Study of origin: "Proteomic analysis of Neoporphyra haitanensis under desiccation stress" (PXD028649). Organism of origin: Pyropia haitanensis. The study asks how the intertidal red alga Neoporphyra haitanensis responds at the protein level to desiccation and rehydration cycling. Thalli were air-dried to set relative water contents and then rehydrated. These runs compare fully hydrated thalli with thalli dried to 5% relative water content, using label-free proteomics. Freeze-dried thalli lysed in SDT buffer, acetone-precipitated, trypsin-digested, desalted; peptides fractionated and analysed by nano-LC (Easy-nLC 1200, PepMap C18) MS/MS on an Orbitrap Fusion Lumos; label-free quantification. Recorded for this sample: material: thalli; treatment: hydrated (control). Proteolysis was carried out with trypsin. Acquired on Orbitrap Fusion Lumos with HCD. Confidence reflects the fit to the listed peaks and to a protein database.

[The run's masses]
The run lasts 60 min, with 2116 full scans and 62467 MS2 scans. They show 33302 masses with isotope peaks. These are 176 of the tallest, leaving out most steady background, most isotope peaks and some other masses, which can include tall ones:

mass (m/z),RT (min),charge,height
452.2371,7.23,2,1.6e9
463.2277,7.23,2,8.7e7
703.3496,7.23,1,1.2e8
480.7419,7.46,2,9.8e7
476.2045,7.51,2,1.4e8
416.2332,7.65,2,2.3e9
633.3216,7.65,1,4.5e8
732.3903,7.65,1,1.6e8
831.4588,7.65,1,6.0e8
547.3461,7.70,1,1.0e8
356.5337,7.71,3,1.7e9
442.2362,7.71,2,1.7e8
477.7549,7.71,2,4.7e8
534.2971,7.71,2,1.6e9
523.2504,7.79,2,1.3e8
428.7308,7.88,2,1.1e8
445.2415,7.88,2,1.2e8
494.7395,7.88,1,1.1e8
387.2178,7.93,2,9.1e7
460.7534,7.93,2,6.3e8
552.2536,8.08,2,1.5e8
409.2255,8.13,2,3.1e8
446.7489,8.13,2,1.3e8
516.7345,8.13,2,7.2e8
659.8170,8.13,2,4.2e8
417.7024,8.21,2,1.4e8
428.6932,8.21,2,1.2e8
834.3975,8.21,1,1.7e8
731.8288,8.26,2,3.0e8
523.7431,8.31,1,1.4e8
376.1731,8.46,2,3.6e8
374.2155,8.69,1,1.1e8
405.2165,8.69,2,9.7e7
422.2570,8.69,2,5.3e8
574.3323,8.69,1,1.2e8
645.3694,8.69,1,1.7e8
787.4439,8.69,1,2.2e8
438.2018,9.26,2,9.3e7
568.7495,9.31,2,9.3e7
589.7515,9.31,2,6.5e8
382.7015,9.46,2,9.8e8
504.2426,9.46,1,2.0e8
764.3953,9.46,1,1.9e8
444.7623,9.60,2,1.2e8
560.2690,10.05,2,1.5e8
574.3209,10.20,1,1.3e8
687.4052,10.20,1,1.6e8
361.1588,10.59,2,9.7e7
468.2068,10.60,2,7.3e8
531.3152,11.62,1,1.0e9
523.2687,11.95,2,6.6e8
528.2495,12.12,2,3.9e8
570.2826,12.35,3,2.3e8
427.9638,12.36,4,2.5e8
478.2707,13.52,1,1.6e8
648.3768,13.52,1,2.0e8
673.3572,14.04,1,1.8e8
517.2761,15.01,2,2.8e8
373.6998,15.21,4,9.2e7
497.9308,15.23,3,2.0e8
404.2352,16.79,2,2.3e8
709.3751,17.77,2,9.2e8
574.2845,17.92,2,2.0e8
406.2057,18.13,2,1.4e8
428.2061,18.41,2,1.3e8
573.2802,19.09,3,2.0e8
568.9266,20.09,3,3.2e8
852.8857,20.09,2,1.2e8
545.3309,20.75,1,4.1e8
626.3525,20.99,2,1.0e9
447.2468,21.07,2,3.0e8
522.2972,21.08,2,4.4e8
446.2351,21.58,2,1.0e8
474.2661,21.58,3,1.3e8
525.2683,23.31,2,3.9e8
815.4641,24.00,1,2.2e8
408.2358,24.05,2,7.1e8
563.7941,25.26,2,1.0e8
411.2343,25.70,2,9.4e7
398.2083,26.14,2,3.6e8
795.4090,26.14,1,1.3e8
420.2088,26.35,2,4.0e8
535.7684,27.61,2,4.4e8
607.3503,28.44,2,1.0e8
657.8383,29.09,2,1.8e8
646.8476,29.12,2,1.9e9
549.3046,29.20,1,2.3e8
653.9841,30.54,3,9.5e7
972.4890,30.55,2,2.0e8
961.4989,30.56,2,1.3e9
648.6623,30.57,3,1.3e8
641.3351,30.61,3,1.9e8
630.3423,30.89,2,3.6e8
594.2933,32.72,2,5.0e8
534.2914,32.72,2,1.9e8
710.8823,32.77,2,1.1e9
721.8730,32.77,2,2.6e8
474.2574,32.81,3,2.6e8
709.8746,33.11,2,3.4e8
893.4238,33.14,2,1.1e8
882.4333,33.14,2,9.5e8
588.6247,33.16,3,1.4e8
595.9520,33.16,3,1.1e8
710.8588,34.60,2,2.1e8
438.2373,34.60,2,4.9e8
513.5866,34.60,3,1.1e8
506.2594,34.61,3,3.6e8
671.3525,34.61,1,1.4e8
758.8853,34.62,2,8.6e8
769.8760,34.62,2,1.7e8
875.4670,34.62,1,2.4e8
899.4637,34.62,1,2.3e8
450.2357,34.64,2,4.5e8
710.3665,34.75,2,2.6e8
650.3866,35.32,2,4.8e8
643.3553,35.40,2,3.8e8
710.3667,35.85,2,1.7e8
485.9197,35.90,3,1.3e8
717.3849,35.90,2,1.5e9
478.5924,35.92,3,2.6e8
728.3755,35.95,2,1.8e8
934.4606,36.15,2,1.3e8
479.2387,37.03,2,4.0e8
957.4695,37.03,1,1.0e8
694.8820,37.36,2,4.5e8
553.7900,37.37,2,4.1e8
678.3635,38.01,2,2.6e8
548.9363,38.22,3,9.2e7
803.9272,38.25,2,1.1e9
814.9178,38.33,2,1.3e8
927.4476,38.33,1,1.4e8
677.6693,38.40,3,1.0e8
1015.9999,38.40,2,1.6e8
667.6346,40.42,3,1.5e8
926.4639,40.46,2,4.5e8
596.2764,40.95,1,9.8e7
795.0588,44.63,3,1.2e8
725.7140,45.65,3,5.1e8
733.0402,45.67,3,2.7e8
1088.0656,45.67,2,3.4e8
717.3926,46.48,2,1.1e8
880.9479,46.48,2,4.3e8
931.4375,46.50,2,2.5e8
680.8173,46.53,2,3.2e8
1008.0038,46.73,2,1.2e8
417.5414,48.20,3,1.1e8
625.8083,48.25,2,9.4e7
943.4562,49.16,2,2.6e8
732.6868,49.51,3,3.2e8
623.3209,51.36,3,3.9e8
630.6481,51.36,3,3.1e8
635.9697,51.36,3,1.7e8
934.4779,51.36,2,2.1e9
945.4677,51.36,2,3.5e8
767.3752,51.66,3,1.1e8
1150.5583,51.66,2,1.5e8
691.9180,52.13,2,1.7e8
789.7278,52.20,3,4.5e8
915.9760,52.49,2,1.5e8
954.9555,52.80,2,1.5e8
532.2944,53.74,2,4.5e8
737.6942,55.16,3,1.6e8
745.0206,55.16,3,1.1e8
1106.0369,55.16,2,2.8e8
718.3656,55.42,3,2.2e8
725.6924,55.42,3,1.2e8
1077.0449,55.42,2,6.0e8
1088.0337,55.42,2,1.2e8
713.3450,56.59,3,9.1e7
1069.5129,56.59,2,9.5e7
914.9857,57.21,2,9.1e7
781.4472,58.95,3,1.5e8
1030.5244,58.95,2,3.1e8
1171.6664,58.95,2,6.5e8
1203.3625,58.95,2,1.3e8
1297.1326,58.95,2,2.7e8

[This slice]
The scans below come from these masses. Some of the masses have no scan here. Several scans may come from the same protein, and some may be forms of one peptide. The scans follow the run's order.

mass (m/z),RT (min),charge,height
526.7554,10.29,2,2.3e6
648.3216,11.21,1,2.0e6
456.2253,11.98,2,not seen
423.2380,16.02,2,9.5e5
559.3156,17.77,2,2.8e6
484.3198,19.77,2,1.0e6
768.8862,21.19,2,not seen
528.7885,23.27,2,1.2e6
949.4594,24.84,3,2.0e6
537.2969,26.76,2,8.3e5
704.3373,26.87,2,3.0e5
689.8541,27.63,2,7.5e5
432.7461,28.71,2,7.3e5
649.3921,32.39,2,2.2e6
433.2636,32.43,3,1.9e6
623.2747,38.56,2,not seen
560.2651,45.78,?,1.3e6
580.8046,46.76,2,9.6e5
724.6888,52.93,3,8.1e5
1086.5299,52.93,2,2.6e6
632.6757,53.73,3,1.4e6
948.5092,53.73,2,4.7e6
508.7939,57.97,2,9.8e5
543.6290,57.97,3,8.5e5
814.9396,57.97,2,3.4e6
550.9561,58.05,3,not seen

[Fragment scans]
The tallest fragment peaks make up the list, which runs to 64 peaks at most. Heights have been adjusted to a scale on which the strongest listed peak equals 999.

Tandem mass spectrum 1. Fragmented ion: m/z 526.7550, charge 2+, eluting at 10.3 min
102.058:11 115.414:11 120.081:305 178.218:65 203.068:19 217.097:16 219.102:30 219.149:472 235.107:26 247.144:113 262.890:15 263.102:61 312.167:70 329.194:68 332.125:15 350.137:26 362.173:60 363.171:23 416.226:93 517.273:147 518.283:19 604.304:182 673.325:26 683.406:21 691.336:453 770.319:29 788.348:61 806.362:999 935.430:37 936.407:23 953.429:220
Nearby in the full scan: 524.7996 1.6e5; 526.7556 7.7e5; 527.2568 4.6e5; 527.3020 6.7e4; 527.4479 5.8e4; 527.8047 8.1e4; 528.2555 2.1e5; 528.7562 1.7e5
Peptide call: VFDSSTSPGR
Conf.: 99%
From: Uncharacterized protein (I4F81_008503, A0ACC3C730, Pyropia yezoensis)
Ions assigned:
102.058 11 unknown
115.414 11 unknown
120.081 305 imm F
178.218 65 unknown
203.068 19 internal DS
217.097 16 unknown
219.102 30 unknown
219.149 472 a2
235.107 26 internal FD-28
247.144 113 b2
262.890 15 unknown
263.102 61 internal FD
312.167 70 y3-17
329.194 68 y3
332.125 15 internal FDS-18
350.137 26 internal FDS
362.173 60 b3
363.171 23 unknown
416.226 93 y4
517.273 147 y5
518.283 19 unknown
604.304 182 y6
673.325 26 y7-18
683.406 21 unknown
691.336 453 y7
770.319 29 unknown
788.348 61 y8-18
806.362 999 y8
935.430 37 y9-18
936.407 23 y9-17
953.429 220 y9

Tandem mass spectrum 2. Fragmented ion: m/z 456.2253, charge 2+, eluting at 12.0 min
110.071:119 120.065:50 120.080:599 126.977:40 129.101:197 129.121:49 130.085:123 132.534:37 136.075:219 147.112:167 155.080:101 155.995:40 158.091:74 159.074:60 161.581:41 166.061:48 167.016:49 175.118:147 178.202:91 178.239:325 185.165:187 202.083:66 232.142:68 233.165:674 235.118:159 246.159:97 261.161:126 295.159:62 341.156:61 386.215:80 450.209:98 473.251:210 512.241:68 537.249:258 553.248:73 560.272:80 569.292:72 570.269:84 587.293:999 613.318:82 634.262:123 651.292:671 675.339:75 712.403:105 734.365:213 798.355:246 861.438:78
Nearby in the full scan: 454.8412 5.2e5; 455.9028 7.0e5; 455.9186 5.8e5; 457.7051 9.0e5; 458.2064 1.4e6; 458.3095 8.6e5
Peptide call: LFNSAM(ox)GR
Conf.: 99%
From: Uncharacterized protein (I4F81_003490, A0ACC3BT72, Pyropia yezoensis)
Ions assigned:
110.071 119 unknown
120.065 50 unknown
120.080 599 imm F
126.977 40 unknown
129.101 197 unknown
129.121 49 unknown
130.085 123 unknown
132.534 37 unknown
136.075 219 unknown
147.112 167 unknown
155.080 101 unknown
155.995 40 unknown
158.091 74 y1-17
159.074 60 unknown
161.581 41 unknown
166.061 48 unknown
167.016 49 unknown
175.118 147 y1
178.202 91 unknown
178.239 325 unknown
185.165 187 unknown
202.083 66 internal NS
232.142 68 y2
233.165 674 a2
235.118 159 unknown
246.159 97 unknown
261.161 126 b2
295.159 62 unknown
341.156 61 unknown
386.215 80 y4-64
450.209 98 y4
473.251 210 y5-64
512.241 68 unknown
537.249 258 y5
553.248 73 unknown
560.272 80 unknown
569.292 72 unknown
570.269 84 unknown
587.293 999 y6-64
613.318 82 unknown
634.262 123 y6-17
651.292 671 y6
675.339 75 unknown
712.403 105 unknown
734.365 213 y7-64
798.355 246 y7
861.438 78 unknown

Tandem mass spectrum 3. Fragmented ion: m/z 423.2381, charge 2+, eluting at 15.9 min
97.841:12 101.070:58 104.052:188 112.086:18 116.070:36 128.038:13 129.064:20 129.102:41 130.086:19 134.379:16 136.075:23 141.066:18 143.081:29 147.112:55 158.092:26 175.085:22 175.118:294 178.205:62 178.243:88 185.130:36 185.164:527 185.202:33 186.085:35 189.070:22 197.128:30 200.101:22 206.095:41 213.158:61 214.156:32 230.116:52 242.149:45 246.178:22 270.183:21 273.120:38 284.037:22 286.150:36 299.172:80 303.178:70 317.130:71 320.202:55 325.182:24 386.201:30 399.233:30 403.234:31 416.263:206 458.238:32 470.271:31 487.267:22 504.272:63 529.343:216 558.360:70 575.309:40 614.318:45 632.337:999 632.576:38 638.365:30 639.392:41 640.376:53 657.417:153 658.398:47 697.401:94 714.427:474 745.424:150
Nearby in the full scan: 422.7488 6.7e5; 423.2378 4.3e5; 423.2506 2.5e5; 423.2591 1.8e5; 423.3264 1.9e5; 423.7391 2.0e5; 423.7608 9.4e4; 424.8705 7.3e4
Peptide call: MGQILQR
Conf.: 99%
From: Uncharacterized protein (I4F81_003490, A0ACC3BT72, Pyropia yezoensis)
Ions assigned:
97.841 12 unknown
101.070 58 imm Q
104.052 188 imm M
112.086 18 imm R-17
116.070 36 unknown
128.038 13 unknown
129.064 20 unknown
129.102 41 unknown
130.086 19 unknown
134.379 16 unknown
136.075 23 unknown
141.066 18 unknown
143.081 29 unknown
147.112 55 unknown
158.092 26 y1-17
175.085 22 unknown
175.118 294 y1
178.205 62 unknown
178.243 88 unknown
185.130 36 unknown
185.164 527 unknown
185.202 33 unknown
186.085 35 unknown
189.070 22 b2
197.128 30 unknown
200.101 22 unknown
206.095 41 unknown
213.158 61 unknown
214.156 32 unknown
230.116 52 unknown
242.149 45 unknown
246.178 22 unknown
270.183 21 unknown
273.120 38 unknown
284.037 22 unknown
286.150 36 y2-17
299.172 80 internal GQI
303.178 70 y2
317.130 71 b3
320.202 55 unknown
325.182 24 unknown
386.201 30 unknown
399.233 30 y3-17
403.234 31 unknown
416.263 206 y3
458.238 32 unknown
470.271 31 unknown
487.267 22 unknown
504.272 63 unknown
529.343 216 y4
558.360 70 unknown
575.309 40 unknown
614.318 45 unknown
632.337 999 unknown
632.576 38 unknown
638.365 30 unknown
639.392 41 unknown
640.376 53 y5-17
657.417 153 y5
658.398 47 unknown
697.401 94 y6-17
714.427 474 y6
745.424 150 unknown

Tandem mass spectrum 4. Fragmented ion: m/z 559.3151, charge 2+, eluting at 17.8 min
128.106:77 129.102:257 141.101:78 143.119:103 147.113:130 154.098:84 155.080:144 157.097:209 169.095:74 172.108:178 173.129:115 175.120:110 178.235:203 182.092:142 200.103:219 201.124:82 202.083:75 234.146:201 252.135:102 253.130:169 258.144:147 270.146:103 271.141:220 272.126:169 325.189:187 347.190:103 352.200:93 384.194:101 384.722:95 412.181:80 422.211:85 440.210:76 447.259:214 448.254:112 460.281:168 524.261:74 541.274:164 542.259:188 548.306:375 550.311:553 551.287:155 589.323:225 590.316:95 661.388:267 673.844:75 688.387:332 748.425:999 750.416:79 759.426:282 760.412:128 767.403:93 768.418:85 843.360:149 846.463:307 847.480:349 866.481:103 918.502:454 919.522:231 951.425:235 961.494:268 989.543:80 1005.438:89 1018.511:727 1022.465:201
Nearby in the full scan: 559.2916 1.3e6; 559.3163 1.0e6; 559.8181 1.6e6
Peptide call: QAAVSLTGGVSK
Conf.: 99%
From: Uncharacterized protein (I4F81_000739, A0ACC3BKV1, Pyropia yezoensis)
Ions assigned:
128.106 77 unknown
129.102 257 y1-18
141.101 78 unknown
143.119 103 unknown
147.113 130 y1
154.098 84 unknown
155.080 144 unknown
157.097 209 unknown
169.095 74 unknown
172.108 178 a2
173.129 115 unknown
175.120 110 unknown
178.235 203 unknown
182.092 142 b2-18
200.103 219 b2
201.124 82 unknown
202.083 75 unknown
234.146 201 y2
252.135 102 unknown
253.130 169 b3-18
258.144 147 internal AVS
270.146 103 unknown
271.141 220 b3
272.126 169 unknown
325.189 187 unknown
347.190 103 unknown
352.200 93 b4-18
384.194 101 unknown
384.722 95 unknown
412.181 80 unknown
422.211 85 unknown
440.210 76 b5-17
447.259 214 y5
448.254 112 unknown
460.281 168 unknown
524.261 74 unknown
541.274 164 unknown
542.259 188 unknown
548.306 375 y6
550.311 553 precursor-18^2
551.287 155 unknown
589.323 225 unknown
590.316 95 unknown
661.388 267 y7
673.844 75 unknown
688.387 332 unknown
748.425 999 y8
750.416 79 unknown
759.426 282 unknown
760.412 128 unknown
767.403 93 b9-18
768.418 85 unknown
843.360 149 unknown
846.463 307 unknown
847.480 349 y9
866.481 103 b10-18
918.502 454 unknown
919.522 231 unknown
951.425 235 unknown
961.494 268 unknown
989.543 80 unknown
1005.438 89 unknown
1018.511 727 unknown
1022.465 201 unknown
Likely interfering peptide: VGDSAVELAEK (2+), giving b2 at 157.097 | b3 at 272.126 | y4 at 460.281 | y5 at 589.323 | y6 at 688.387 | y7 at 759.426 | y8 at 846.463 | y10 at 1018.511

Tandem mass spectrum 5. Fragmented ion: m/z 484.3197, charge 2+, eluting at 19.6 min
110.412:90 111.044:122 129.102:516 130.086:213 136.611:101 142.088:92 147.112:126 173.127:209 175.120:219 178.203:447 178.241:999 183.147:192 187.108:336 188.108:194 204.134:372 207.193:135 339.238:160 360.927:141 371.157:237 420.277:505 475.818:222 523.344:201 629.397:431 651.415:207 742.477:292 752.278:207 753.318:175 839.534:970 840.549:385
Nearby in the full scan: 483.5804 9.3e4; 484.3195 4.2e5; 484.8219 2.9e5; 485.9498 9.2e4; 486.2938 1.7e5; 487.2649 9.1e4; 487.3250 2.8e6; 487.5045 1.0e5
Peptide call: KPLAIQIGK
Conf.: 99%
From: Uncharacterized protein (I4F81_008503, A0ACC3C730, Pyropia yezoensis)
Ions assigned:
110.412 90 unknown
111.044 122 unknown
129.102 516 y1-18
130.086 213 y1-17
136.611 101 unknown
142.088 92 unknown
147.112 126 y1
173.127 209 unknown
175.120 219 unknown
178.203 447 unknown
178.241 999 unknown
183.147 192 unknown
187.108 336 y2-17
188.108 194 unknown
204.134 372 y2
207.193 135 unknown
339.238 160 b3
360.927 141 unknown
371.157 237 unknown
420.277 505 y8^2
475.818 222 unknown
523.344 201 unknown
629.397 431 y6
651.415 207 b6
742.477 292 y7
752.278 207 unknown
753.318 175 unknown
839.534 970 y8
840.549 385 unknown

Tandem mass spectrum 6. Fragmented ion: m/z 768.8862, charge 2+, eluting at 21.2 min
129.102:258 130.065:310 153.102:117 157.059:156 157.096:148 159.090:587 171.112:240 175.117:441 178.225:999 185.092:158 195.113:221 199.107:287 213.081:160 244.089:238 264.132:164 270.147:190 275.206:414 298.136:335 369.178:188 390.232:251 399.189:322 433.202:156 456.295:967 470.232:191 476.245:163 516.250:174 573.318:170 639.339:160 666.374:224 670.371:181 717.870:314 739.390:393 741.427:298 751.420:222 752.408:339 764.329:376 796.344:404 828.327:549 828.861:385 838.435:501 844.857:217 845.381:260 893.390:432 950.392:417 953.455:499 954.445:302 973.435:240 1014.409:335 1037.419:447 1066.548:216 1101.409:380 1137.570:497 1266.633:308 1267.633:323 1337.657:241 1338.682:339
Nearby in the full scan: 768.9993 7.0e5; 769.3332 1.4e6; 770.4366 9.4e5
Peptide call: TPAEAIDGDYIDKK with an M+1 precursor
Conf.: 99%
From: Uncharacterized protein (I4F81_000739, A0ACC3BKV1, Pyropia yezoensis)
Ions assigned:
129.102 258 y1-18
130.065 310 unknown
153.102 117 unknown
157.059 156 unknown
157.096 148 unknown
159.090 587 unknown
171.112 240 a2
175.117 441 unknown
178.225 999 unknown
185.092 158 unknown
195.113 221 unknown
199.107 287 b2
213.081 160 unknown
244.089 238 unknown
264.132 164 unknown
270.147 190 b3
275.206 414 y2
298.136 335 unknown
369.178 188 internal PAEA
390.232 251 y3
399.189 322 b4
433.202 156 unknown
456.295 967 unknown
470.232 191 b5
476.245 163 unknown
516.250 174 unknown
573.318 170 unknown
639.339 160 unknown
666.374 224 y5
670.371 181 unknown
717.870 314 y13^2
739.390 393 unknown
741.427 298 unknown
751.420 222 unknown
752.408 339 unknown
764.329 376 unknown
796.344 404 unknown
828.327 549 unknown
828.861 385 unknown
838.435 501 y7
844.857 217 unknown
845.381 260 unknown
893.390 432 unknown
950.392 417 unknown
953.455 499 y8
954.445 302 unknown
973.435 240 unknown
1014.409 335 unknown
1037.419 447 unknown
1066.548 216 y9
1101.409 380 unknown
1137.570 497 y10
1266.633 308 y11
1267.633 323 y11+i
1337.657 241 y12
1338.682 339 unknown

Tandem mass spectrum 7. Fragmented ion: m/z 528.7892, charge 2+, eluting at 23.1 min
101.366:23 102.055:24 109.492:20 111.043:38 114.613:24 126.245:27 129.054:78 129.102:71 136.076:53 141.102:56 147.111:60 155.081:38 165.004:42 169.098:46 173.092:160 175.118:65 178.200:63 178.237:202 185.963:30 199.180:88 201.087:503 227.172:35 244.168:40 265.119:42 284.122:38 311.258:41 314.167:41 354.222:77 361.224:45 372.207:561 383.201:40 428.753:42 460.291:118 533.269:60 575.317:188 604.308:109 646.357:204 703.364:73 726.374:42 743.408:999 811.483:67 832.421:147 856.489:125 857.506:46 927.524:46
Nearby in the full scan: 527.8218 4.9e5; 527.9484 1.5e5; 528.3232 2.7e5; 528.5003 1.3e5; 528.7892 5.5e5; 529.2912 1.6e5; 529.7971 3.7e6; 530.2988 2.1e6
Peptide call: AELPADVVSR
Conf.: 99%
From: Uncharacterized protein (I4F81_003724, A0ACC3BTR2, Pyropia yezoensis)
Ions assigned:
101.366 23 unknown
102.055 24 imm E
109.492 20 unknown
111.043 38 unknown
114.613 24 unknown
126.245 27 unknown
129.054 78 unknown
129.102 71 unknown
136.076 53 unknown
141.102 56 internal PA-28
147.111 60 unknown
155.081 38 unknown
165.004 42 unknown
169.098 46 internal PA
173.092 160 a2
175.118 65 y1
178.200 63 unknown
178.237 202 unknown
185.963 30 unknown
199.180 88 unknown
201.087 503 b2
227.172 35 unknown
244.168 40 unknown
265.119 42 unknown
284.122 38 unknown
311.258 41 unknown
314.167 41 b3
354.222 77 unknown
361.224 45 y3
372.207 561 y7^2
383.201 40 unknown
428.753 42 y8^2
460.291 118 y4
533.269 60 unknown
575.317 188 y5
604.308 109 unknown
646.357 204 y6
703.364 73 unknown
726.374 42 y7-17
743.408 999 y7
811.483 67 unknown
832.421 147 unknown
856.489 125 y8
857.506 46 unknown
927.524 46 unknown

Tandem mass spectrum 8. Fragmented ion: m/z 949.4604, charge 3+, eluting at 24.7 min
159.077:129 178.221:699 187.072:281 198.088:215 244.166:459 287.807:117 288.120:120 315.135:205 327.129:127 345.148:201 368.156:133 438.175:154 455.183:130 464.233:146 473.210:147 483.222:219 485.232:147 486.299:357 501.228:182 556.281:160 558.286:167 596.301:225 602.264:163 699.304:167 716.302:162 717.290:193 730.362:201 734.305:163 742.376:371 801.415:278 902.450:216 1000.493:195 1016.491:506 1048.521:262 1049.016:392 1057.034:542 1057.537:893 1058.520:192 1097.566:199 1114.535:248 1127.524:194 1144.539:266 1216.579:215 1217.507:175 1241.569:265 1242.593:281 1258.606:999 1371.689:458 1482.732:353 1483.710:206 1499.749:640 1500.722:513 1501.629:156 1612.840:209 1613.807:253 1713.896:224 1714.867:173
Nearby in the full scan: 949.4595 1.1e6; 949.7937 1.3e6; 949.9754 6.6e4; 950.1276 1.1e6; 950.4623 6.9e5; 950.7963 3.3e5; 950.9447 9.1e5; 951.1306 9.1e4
Peptide call: GTGEQFNPSSQTIQINQNTAEDNKPK
Conf.: 99%
From: Uncharacterized protein (I4F81_011293, A0ACC3CFD5, Pyropia yezoensis)
Ions assigned:
159.077 129 b2
178.221 699 unknown
187.072 281 internal GE
198.088 215 b3-18
244.166 459 y2
287.807 117 unknown
288.120 120 internal TGE
315.135 205 unknown
327.129 127 b4-18
345.148 201 unknown
368.156 133 unknown
438.175 154 unknown
455.183 130 b5-18
464.233 146 unknown
473.210 147 unknown
483.222 219 unknown
485.232 147 unknown
486.299 357 y4
501.228 182 internal PSSQT
556.281 160 unknown
558.286 167 unknown
596.301 225 unknown
602.264 163 b6-18
699.304 167 unknown
716.302 162 b7-18
717.290 193 b7-17
730.362 201 y6
734.305 163 b7
742.376 371 unknown
801.415 278 y7
902.450 216 y8
1000.493 195 unknown
1016.491 506 y9
1048.521 262 y19-17^2
1049.016 392 y19-17^2+i
1057.034 542 y19^2
1057.537 893 y19^2+i
1058.520 192 unknown
1097.566 199 unknown
1114.535 248 unknown
1127.524 194 y10-17
1144.539 266 y10
1216.579 215 unknown
1217.507 175 b12-17
1241.569 265 y11-17
1242.593 281 y22-18^2
1258.606 999 y11
1371.689 458 y12
1482.732 353 y13-17
1483.710 206 unknown
1499.749 640 y13
1500.722 513 unknown
1501.629 156 unknown
1612.840 209 y14
1613.807 253 unknown
1713.896 224 y15
1714.867 173 unknown

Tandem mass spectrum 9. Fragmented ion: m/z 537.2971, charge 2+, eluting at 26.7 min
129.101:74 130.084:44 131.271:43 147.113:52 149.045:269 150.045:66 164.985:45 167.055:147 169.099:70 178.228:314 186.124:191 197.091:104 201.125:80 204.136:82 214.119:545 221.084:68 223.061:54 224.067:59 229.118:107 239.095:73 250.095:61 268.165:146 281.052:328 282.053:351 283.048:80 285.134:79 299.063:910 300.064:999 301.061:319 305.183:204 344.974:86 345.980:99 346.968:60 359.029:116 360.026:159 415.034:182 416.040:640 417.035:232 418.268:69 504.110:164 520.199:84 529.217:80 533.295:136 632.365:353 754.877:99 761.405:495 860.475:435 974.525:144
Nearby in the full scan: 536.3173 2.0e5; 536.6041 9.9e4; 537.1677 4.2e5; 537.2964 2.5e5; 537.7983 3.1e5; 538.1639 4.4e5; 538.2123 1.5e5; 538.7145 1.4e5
Peptide call: VNVEVDITGK
Conf.: 99%
From: Uncharacterized protein (I4F81_001481, A0ACC3BMB0, Pyropia yezoensis)
Ions assigned:
129.101 74 y1-18
130.084 44 y1-17
131.271 43 unknown
147.113 52 y1
149.045 269 unknown
150.045 66 unknown
164.985 45 unknown
167.055 147 unknown
169.099 70 unknown
178.228 314 unknown
186.124 191 a2
197.091 104 b2-17
201.125 80 unknown
204.136 82 y2
214.119 545 b2
221.084 68 unknown
223.061 54 unknown
224.067 59 unknown
229.118 107 unknown
239.095 73 unknown
250.095 61 unknown
268.165 146 unknown
281.052 328 unknown
282.053 351 unknown
283.048 80 unknown
285.134 79 unknown
299.063 910 unknown
300.064 999 unknown
301.061 319 unknown
305.183 204 y3
344.974 86 unknown
345.980 99 unknown
346.968 60 unknown
359.029 116 unknown
360.026 159 unknown
415.034 182 unknown
416.040 640 unknown
417.035 232 unknown
418.268 69 y4
504.110 164 unknown
520.199 84 unknown
529.217 80 unknown
533.295 136 y5
632.365 353 y6
754.877 99 unknown
761.405 495 y7
860.475 435 y8
974.525 144 y9

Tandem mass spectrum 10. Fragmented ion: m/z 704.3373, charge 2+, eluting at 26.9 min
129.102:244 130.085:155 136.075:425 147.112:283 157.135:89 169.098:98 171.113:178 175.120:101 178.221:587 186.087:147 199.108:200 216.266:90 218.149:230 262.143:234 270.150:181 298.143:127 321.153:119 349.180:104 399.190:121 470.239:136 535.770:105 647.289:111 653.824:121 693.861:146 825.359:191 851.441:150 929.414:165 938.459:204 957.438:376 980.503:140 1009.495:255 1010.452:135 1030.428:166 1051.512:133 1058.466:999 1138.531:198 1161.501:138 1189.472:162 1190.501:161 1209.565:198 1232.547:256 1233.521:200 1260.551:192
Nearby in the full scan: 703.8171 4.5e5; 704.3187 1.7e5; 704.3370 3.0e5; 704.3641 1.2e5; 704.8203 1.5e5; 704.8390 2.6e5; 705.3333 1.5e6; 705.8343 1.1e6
Peptide call: TPAEAIDGDYIDK
Conf.: 99%
From: Uncharacterized protein (I4F81_000739, A0ACC3BKV1, Pyropia yezoensis)
Ions assigned:
129.102 244 y1-18
130.085 155 y1-17
136.075 425 imm Y
147.112 283 y1
157.135 89 unknown
169.098 98 unknown
171.113 178 a2
175.120 101 unknown
178.221 587 unknown
186.087 147 unknown
199.108 200 b2
216.266 90 unknown
218.149 230 unknown
262.143 234 y2
270.150 181 b3
298.143 127 internal PAE
321.153 119 unknown
349.180 104 unknown
399.190 121 b4
470.239 136 unknown
535.770 105 unknown
647.289 111 unknown
653.824 121 y12^2
693.861 146 unknown
825.359 191 y7
851.441 150 unknown
929.414 165 unknown
938.459 204 y8
957.438 376 unknown
980.503 140 unknown
1009.495 255 y9
1010.452 135 unknown
1030.428 166 unknown
1051.512 133 unknown
1058.466 999 unknown
1138.531 198 y10
1161.501 138 unknown
1189.472 162 unknown
1190.501 161 unknown
1209.565 198 y11
1232.547 256 unknown
1233.521 200 unknown
1260.551 192 unknown

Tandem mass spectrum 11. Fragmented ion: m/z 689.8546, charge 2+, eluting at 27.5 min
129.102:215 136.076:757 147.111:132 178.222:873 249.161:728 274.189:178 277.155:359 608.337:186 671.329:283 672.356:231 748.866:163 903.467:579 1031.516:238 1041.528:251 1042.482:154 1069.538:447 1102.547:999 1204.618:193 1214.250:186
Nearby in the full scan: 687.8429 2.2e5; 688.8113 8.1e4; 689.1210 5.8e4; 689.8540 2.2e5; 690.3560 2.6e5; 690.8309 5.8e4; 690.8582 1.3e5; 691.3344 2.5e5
Peptide call: no confident match

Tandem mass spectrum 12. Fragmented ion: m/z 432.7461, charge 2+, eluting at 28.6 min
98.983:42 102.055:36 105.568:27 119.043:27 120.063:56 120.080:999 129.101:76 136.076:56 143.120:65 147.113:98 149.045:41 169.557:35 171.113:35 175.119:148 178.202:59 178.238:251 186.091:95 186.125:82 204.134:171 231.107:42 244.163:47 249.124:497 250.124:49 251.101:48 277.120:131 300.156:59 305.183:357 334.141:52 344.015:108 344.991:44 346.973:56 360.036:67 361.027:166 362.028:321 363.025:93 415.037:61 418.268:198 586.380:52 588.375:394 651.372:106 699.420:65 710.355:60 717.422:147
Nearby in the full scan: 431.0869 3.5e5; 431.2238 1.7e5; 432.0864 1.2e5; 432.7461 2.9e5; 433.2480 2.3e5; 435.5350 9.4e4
Peptide call: FEGILTGK
Conf.: 99%
From: Glutamate dehydrogenase (gdh, Q7XXT6, Pyropia yezoensis)
Ions assigned:
98.983 42 unknown
102.055 36 imm E
105.568 27 unknown
119.043 27 unknown
120.063 56 unknown
120.080 999 imm F
129.101 76 y1-18
136.076 56 unknown
143.120 65 internal GI-28
147.113 98 y1
149.045 41 unknown
169.557 35 unknown
171.113 35 internal GI
175.119 148 unknown
178.202 59 unknown
178.238 251 unknown
186.091 95 unknown
186.125 82 y2-18
204.134 171 y2
231.107 42 unknown
244.163 47 unknown
249.124 497 a2
250.124 49 unknown
251.101 48 unknown
277.120 131 b2
300.156 59 internal EGI
305.183 357 y3
334.141 52 b3
344.015 108 unknown
344.991 44 unknown
346.973 56 unknown
360.036 67 unknown
361.027 166 unknown
362.028 321 unknown
363.025 93 unknown
415.037 61 unknown
418.268 198 y4
586.380 52 unknown
588.375 394 y6
651.372 106 unknown
699.420 65 unknown
710.355 60 unknown
717.422 147 y7

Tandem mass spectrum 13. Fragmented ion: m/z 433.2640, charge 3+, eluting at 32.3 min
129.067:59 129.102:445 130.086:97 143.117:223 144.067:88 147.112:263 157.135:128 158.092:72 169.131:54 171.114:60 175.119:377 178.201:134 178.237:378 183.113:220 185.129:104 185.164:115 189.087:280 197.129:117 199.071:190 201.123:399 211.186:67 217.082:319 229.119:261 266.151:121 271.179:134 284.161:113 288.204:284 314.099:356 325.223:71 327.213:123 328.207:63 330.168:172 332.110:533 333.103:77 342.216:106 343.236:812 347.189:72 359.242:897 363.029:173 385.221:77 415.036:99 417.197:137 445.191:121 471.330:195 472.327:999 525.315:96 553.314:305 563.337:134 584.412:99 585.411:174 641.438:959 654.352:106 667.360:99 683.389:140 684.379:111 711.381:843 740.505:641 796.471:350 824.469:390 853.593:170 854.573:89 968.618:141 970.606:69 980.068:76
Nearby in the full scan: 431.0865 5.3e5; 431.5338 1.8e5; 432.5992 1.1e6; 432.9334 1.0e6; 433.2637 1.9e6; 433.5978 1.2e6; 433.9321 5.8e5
Peptide call: LDTDLVGLKPVK
Conf.: 99%
From: Uncharacterized protein (I4F81_003490, A0ACC3BT72, Pyropia yezoensis)
Ions assigned:
129.067 59 unknown
129.102 445 y1-18
130.086 97 y1-17
143.117 223 unknown
144.067 88 unknown
147.112 263 y1
157.135 128 unknown
158.092 72 unknown
169.131 54 unknown
171.114 60 unknown
175.119 377 unknown
178.201 134 unknown
178.237 378 unknown
183.113 220 unknown
185.129 104 unknown
185.164 115 unknown
189.087 280 unknown
197.129 117 unknown
199.071 190 unknown
201.123 399 a2
211.186 67 unknown
217.082 319 unknown
229.119 261 b2
266.151 121 unknown
271.179 134 unknown
284.161 113 unknown
288.204 284 unknown
314.099 356 internal DTD-18
325.223 71 y3-18
327.213 123 unknown
328.207 63 unknown
330.168 172 b3
332.110 533 internal DTD
333.103 77 unknown
342.216 106 unknown
343.236 812 y3
347.189 72 unknown
359.242 897 unknown
363.029 173 unknown
385.221 77 unknown
415.036 99 unknown
417.197 137 a4
445.191 121 b4
471.330 195 y4
472.327 999 unknown
525.315 96 unknown
553.314 305 unknown
563.337 134 unknown
584.412 99 y5
585.411 174 unknown
641.438 959 y6
654.352 106 unknown
667.360 99 unknown
683.389 140 unknown
684.379 111 unknown
711.381 843 unknown
740.505 641 y7
796.471 350 unknown
824.469 390 unknown
853.593 170 y8
854.573 89 unknown
968.618 141 y9
970.606 69 unknown
980.068 76 unknown

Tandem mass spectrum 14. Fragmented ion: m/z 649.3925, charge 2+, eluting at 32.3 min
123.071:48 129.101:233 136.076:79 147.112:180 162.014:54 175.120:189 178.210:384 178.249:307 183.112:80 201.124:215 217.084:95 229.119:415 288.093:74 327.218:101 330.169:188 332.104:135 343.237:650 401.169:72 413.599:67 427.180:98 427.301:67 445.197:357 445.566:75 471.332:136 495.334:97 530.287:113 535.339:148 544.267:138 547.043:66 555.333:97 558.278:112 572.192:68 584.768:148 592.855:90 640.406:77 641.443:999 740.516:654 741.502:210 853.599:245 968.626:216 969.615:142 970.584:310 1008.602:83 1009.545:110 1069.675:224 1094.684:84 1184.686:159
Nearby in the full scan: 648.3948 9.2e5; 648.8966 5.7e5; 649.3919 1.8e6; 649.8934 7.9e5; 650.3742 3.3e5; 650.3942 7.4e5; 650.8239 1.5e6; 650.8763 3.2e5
Same neutral mass as scan 13, in a different charge state and at about the same time. Shared peaks include that scan's b4, y1, y3, y4, y6, y7, y8 and y9.
Peptide call: LDTDLVGLKPVK
Conf.: 99%
From: Uncharacterized protein (I4F81_003490, A0ACC3BT72, Pyropia yezoensis)
Ions assigned:
123.071 48 unknown
129.101 233 unknown
136.076 79 unknown
147.112 180 y1
162.014 54 unknown
175.120 189 unknown
178.210 384 unknown
178.249 307 unknown
183.112 80 unknown
201.124 215 a2
217.084 95 internal DT
229.119 415 b2
288.093 74 unknown
327.218 101 unknown
330.169 188 b3
332.104 135 unknown
343.237 650 y3
401.169 72 unknown
413.599 67 unknown
427.180 98 b4-18
427.301 67 y8^2
445.197 357 b4
445.566 75 unknown
471.332 136 y4
495.334 97 unknown
530.287 113 a5
535.339 148 y10^2
544.267 138 unknown
547.043 66 unknown
555.333 97 unknown
558.278 112 b5
572.192 68 unknown
584.768 148 unknown
592.855 90 y11^2
640.406 77 unknown
641.443 999 y6
740.516 654 y7
741.502 210 unknown
853.599 245 y8
968.626 216 y9
969.615 142 unknown
970.584 310 unknown
1008.602 83 unknown
1009.545 110 unknown
1069.675 224 y10
1094.684 84 unknown
1184.686 159 y11

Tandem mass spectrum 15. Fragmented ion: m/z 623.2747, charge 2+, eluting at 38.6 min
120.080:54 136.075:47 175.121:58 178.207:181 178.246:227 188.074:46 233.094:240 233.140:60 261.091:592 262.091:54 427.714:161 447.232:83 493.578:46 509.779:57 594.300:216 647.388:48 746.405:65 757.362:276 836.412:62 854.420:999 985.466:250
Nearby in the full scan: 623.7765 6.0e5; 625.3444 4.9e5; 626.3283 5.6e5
Peptide call: MEMPYFSNAR
Conf.: 99%
From: Uncharacterized protein (I4F81_003490, A0ACC3BT72, Pyropia yezoensis)
Ions assigned:
120.080 54 imm F
136.075 47 imm Y
175.121 58 y1
178.207 181 unknown
178.246 227 unknown
188.074 46 unknown
233.094 240 a2
233.140 60 unknown
261.091 592 b2
262.091 54 unknown
427.714 161 y7^2
447.232 83 y4
493.578 46 unknown
509.779 57 unknown
594.300 216 y5
647.388 48 unknown
746.405 65 unknown
757.362 276 y6
836.412 62 y7-18
854.420 999 y7
985.466 250 y8

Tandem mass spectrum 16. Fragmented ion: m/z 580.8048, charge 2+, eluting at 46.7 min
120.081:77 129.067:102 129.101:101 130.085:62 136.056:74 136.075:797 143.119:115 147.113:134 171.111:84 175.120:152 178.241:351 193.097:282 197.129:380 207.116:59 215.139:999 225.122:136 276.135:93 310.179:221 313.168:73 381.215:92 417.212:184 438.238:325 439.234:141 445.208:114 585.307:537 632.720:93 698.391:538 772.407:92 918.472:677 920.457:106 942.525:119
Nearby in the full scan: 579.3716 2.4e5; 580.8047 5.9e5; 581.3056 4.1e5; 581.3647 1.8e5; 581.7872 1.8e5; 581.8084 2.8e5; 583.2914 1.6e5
Peptide call: EIGYLFGAYK
Conf.: 99%
From: Glutamate dehydrogenase (gdh, Q7XXT6, Pyropia yezoensis)
Ions assigned:
120.081 77 imm F
129.067 102 internal GA
129.101 101 y1-18
130.085 62 y1-17
136.056 74 unknown
136.075 797 imm Y
143.119 115 unknown
147.113 134 y1
171.111 84 unknown
175.120 152 unknown
178.241 351 unknown
193.097 282 unknown
197.129 380 unknown
207.116 59 unknown
215.139 999 a2
225.122 136 b2-18
276.135 93 internal FGA
310.179 221 y2
313.168 73 unknown
381.215 92 y3
417.212 184 unknown
438.238 325 y4
439.234 141 unknown
445.208 114 b4-18
585.307 537 y5
632.720 93 unknown
698.391 538 y6
772.407 92 unknown
918.472 677 y8
920.457 106 unknown
942.525 119 unknown

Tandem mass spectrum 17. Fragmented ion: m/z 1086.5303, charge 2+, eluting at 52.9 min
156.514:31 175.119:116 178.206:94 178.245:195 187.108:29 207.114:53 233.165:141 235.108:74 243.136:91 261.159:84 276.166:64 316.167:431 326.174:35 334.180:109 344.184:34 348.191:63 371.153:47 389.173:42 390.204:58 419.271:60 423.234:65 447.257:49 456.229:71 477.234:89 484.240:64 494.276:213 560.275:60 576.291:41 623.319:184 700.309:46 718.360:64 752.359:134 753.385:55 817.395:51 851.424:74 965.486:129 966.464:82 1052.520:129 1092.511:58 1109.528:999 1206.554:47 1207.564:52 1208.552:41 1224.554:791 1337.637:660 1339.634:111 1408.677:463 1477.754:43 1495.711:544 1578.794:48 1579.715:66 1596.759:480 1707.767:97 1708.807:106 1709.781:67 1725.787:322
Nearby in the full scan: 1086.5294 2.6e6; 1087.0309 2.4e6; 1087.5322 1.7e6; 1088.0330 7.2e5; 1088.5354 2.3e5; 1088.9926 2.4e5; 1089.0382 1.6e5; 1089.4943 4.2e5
Peptide call: VSFIETSALDGSNVEEAFTR
Conf.: 99%
From: Uncharacterized protein (I4F81_011293, A0ACC3CFD5, Pyropia yezoensis)
Ions assigned:
156.514 31 unknown
175.119 116 y1
178.206 94 unknown
178.245 195 unknown
187.108 29 b2
207.114 53 internal SF-28
233.165 141 internal FI-28
235.108 74 internal SF
243.136 91 internal IE
261.159 84 internal FI
276.166 64 y2
316.167 431 b3-18
326.174 35 internal IET-18
334.180 109 b3
344.184 34 internal IET
348.191 63 internal SFI
371.153 47 unknown
389.173 42 unknown
390.204 58 internal FIE
419.271 60 unknown
423.234 65 y3
447.257 49 b4
456.229 71 unknown
477.234 89 internal SFIE
484.240 64 unknown
494.276 213 y4
560.275 60 unknown
576.291 41 unknown
623.319 184 y5
700.309 46 unknown
718.360 64 unknown
752.359 134 y6
753.385 55 unknown
817.395 51 b8-18
851.424 74 y7
965.486 129 y8
966.464 82 unknown
1052.520 129 y9
1092.511 58 y10-17
1109.528 999 y10
1206.554 47 y11-18
1207.564 52 b12
1208.552 41 unknown
1224.554 791 y11
1337.637 660 y12
1339.634 111 unknown
1408.677 463 y13
1477.754 43 unknown
1495.711 544 y14
1578.794 48 unknown
1579.715 66 y15-17
1596.759 480 y15
1707.767 97 y16-18
1708.807 106 unknown
1709.781 67 unknown
1725.787 322 y16

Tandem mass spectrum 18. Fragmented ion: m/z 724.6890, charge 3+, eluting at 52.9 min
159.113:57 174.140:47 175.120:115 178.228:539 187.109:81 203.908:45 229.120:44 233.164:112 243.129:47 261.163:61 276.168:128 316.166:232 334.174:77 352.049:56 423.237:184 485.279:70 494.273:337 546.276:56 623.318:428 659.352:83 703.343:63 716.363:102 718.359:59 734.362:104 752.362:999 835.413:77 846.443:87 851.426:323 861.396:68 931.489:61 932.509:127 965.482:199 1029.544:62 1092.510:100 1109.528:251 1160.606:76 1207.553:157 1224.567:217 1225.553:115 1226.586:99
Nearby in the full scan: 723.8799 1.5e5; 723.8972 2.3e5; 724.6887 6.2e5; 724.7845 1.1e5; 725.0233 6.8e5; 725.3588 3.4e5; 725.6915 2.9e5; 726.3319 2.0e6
Same neutral mass as scan 17, in a different charge state and at about the same time. Recurring here: that scan's y3, y4, y5, y6, y7, y8, y10 and y11.
Peptide call: VSFIETSALDGSNVEEAFTR
Conf.: 99%
From: Uncharacterized protein (I4F81_011293, A0ACC3CFD5, Pyropia yezoensis)
Ions assigned:
159.113 57 a2
174.140 47 unknown
175.120 115 y1
178.228 539 unknown
187.109 81 b2
203.908 45 unknown
229.120 44 internal LD
233.164 112 internal FI-28
243.129 47 unknown
261.163 61 internal FI
276.168 128 y2
316.166 232 b3-18
334.174 77 b3
352.049 56 unknown
423.237 184 y3
485.279 70 unknown
494.273 337 y4
546.276 56 unknown
623.318 428 y5
659.352 83 unknown
703.343 63 unknown
716.363 102 unknown
718.359 59 unknown
734.362 104 unknown
752.362 999 y6
835.413 77 b8
846.443 87 unknown
851.426 323 y7
861.396 68 unknown
931.489 61 unknown
932.509 127 unknown
965.482 199 y8
1029.544 62 unknown
1092.510 100 y10-17
1109.528 251 y10
1160.606 76 unknown
1207.553 157 unknown
1224.567 217 y11
1225.553 115 unknown
1226.586 99 unknown

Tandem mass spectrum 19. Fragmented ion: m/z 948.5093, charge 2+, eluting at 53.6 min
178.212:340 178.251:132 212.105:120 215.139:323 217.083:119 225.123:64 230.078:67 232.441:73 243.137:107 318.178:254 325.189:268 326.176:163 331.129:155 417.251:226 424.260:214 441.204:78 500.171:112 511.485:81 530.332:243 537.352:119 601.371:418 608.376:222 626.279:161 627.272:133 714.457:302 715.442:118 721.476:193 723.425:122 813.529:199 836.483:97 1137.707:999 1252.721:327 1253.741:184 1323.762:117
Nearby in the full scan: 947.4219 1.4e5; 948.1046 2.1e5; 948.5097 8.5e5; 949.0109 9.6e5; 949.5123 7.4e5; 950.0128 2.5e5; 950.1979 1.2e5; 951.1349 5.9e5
Peptide call: ELTDNADPNIVIALVGNK
Conf.: 99%
From: Uncharacterized protein (I4F81_011293, A0ACC3CFD5, Pyropia yezoensis)
Ions assigned:
178.212 340 unknown
178.251 132 unknown
212.105 120 internal PN
215.139 323 a2
217.083 119 internal TD
225.123 64 b2-18
230.078 67 internal DN
232.441 73 unknown
243.137 107 b2
318.178 254 y3
325.189 268 internal PNI
326.176 163 b3-18
331.129 155 internal TDN
417.251 226 y4
424.260 214 internal PNIV
441.204 78 b4-18
500.171 112 unknown
511.485 81 unknown
530.332 243 y5
537.352 119 unknown
601.371 418 y6
608.376 222 internal PNIVIA
626.279 161 b6-18
627.272 133 b6-17
714.457 302 y7
715.442 118 unknown
721.476 193 unknown
723.425 122 unknown
813.529 199 y8
836.483 97 unknown
1137.707 999 y11
1252.721 327 y12
1253.741 184 unknown
1323.762 117 y13

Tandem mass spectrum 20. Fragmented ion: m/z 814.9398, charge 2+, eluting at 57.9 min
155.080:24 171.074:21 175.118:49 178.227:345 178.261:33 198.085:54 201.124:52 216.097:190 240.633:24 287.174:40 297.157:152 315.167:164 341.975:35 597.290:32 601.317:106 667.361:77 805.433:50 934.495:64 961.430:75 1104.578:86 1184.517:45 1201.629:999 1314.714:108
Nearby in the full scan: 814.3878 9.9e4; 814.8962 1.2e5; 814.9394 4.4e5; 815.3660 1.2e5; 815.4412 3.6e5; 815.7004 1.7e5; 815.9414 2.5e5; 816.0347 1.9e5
Peptide call: NTVIPGLEEAVLSMR
Conf.: 90%
From: Uncharacterized protein (I4F81_008503, A0ACC3C730, Pyropia yezoensis)
Ions assigned:
155.080 24 internal PG
171.074 21 unknown
175.118 49 y1
178.227 345 unknown
178.261 33 unknown
198.085 54 b2-18
201.124 52 internal TV
216.097 190 b2
240.633 24 unknown
287.174 40 a3
297.157 152 b3-18
315.167 164 b3
341.975 35 unknown
597.290 32 internal PGLEEA
601.317 106 y11^2
667.361 77 unknown
805.433 50 y7
934.495 64 unknown
961.430 75 unknown
1104.578 86 y10
1184.517 45 unknown
1201.629 999 y11
1314.714 108 y12

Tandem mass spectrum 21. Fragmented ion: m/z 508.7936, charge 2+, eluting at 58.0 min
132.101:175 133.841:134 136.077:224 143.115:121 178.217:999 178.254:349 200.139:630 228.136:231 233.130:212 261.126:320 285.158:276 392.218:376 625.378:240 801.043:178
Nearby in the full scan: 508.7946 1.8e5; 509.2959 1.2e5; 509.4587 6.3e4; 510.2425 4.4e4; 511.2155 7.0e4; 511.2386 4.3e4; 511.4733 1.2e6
Peptide call: NIAVNLPYL
Conf.: 90%
From: Large ribosomal subunit protein bL35c (rpl35, M9PQX8, Pyropia haitanensis)
Ions assigned:
132.101 175 y1
133.841 134 unknown
136.077 224 imm Y
143.115 121 unknown
178.217 999 unknown
178.254 349 unknown
200.139 630 a2
228.136 231 b2
233.130 212 internal PY-28
261.126 320 internal PY
285.158 276 internal AVN
392.218 376 y3
625.378 240 b6
801.043 178 unknown

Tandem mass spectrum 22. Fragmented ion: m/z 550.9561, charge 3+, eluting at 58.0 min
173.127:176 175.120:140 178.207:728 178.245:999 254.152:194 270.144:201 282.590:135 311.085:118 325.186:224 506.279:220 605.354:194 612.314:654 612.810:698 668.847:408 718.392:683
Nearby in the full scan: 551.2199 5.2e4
Peptide call: NTVIPGLEEAVLSMR plus a sodium ion in place of a proton (+21.982 Da), site not determined
Conf.: 40%
From: Uncharacterized protein (I4F81_008503, A0ACC3C730, Pyropia yezoensis), if the peptide is right
Ions assigned:
173.127 176 unknown
175.120 140 y1
178.207 728 unknown
178.245 999 unknown
254.152 194 unknown
270.144 201 unknown
282.590 135 unknown
311.085 118 unknown
325.186 224 unknown
506.279 220 y4
605.354 194 y5
612.314 654 y11^2
612.810 698 y11^2+i
668.847 408 y12^2
718.392 683 y13^2

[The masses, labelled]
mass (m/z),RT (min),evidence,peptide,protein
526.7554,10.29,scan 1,VFDSSTSPGR,Uncharacterized protein (A0ACC3C730)
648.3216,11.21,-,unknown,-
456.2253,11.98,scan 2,LFNSAM(ox)GR,Uncharacterized protein (A0ACC3BT72)
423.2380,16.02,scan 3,MGQILQR,Uncharacterized protein (A0ACC3BT72)
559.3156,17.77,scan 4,QAAVSLTGGVSK,Uncharacterized protein (A0ACC3BKV1)
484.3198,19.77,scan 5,KPLAIQIGK,Uncharacterized protein (A0ACC3C730)
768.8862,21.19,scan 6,TPAEAIDGDYIDKK with an M+1 precursor,Uncharacterized protein (A0ACC3BKV1)
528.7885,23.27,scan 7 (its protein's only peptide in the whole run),AELPADVVSR,Uncharacterized protein (A0ACC3BTR2) (rests on one peptide)
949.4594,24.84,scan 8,GTGEQFNPSSQTIQINQNTAEDNKPK,Uncharacterized protein (A0ACC3CFD5)
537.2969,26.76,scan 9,VNVEVDITGK,Uncharacterized protein (A0ACC3BMB0)
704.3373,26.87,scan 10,TPAEAIDGDYIDK,Uncharacterized protein (A0ACC3BKV1)
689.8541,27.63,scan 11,unknown,-
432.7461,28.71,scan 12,FEGILTGK,gdh
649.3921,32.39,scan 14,LDTDLVGLKPVK,Uncharacterized protein (A0ACC3BT72)
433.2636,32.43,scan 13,LDTDLVGLKPVK,Uncharacterized protein (A0ACC3BT72)
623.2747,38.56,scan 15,MEMPYFSNAR,Uncharacterized protein (A0ACC3BT72)
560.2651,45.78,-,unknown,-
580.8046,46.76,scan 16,EIGYLFGAYK,gdh
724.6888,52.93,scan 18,VSFIETSALDGSNVEEAFTR,Uncharacterized protein (A0ACC3CFD5)
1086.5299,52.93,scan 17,VSFIETSALDGSNVEEAFTR,Uncharacterized protein (A0ACC3CFD5)
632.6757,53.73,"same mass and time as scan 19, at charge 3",ELTDNADPNIVIALVGNK,Uncharacterized protein (A0ACC3CFD5)
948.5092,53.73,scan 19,ELTDNADPNIVIALVGNK,Uncharacterized protein (A0ACC3CFD5)
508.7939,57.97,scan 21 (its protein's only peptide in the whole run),NIAVNLPYL,rpl35 (rests on one peptide)
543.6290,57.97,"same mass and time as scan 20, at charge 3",NTVIPGLEEAVLSMR,Uncharacterized protein (A0ACC3C730)
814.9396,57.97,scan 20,NTVIPGLEEAVLSMR,Uncharacterized protein (A0ACC3C730)
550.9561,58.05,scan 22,NTVIPGLEEAVLSMR with a sodium ion in place of a proton (+21.982 Da); the site is not settled (only a guess),"Uncharacterized protein (A0ACC3C730), if the peptide is right"

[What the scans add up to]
- Scans 1, 5 and 20: 3 peptides of Uncharacterized protein (I4F81_008503, A0ACC3C730, Pyropia yezoensis). These scans cover residues 117-150 of its 201 residues. Scan 22 may belong here too.
- Scans 2, 3, 13, 14 and 15: 4 peptides of Uncharacterized protein (I4F81_003490, A0ACC3BT72, Pyropia yezoensis). These scans cover residues 117-128, 175-181, 328-337 and 354-361 of its 396 residues.
- Scans 4, 6 and 10: 3 peptides of Uncharacterized protein (I4F81_000739, A0ACC3BKV1, Pyropia yezoensis). These scans cover residues 12-23 and 38-51 of its 152 residues.
- Scans 8, 17, 18 and 19: 3 peptides of Uncharacterized protein (I4F81_011293, A0ACC3CFD5, Pyropia yezoensis). These scans cover residues 108-125, 148-167 and 185-210 of its 215 residues.
- Scans 12 and 16: 2 peptides of Glutamate dehydrogenase (gdh, Q7XXT6, Pyropia yezoensis). These scans cover residues 202-211 and 217-224 of its 487 residues.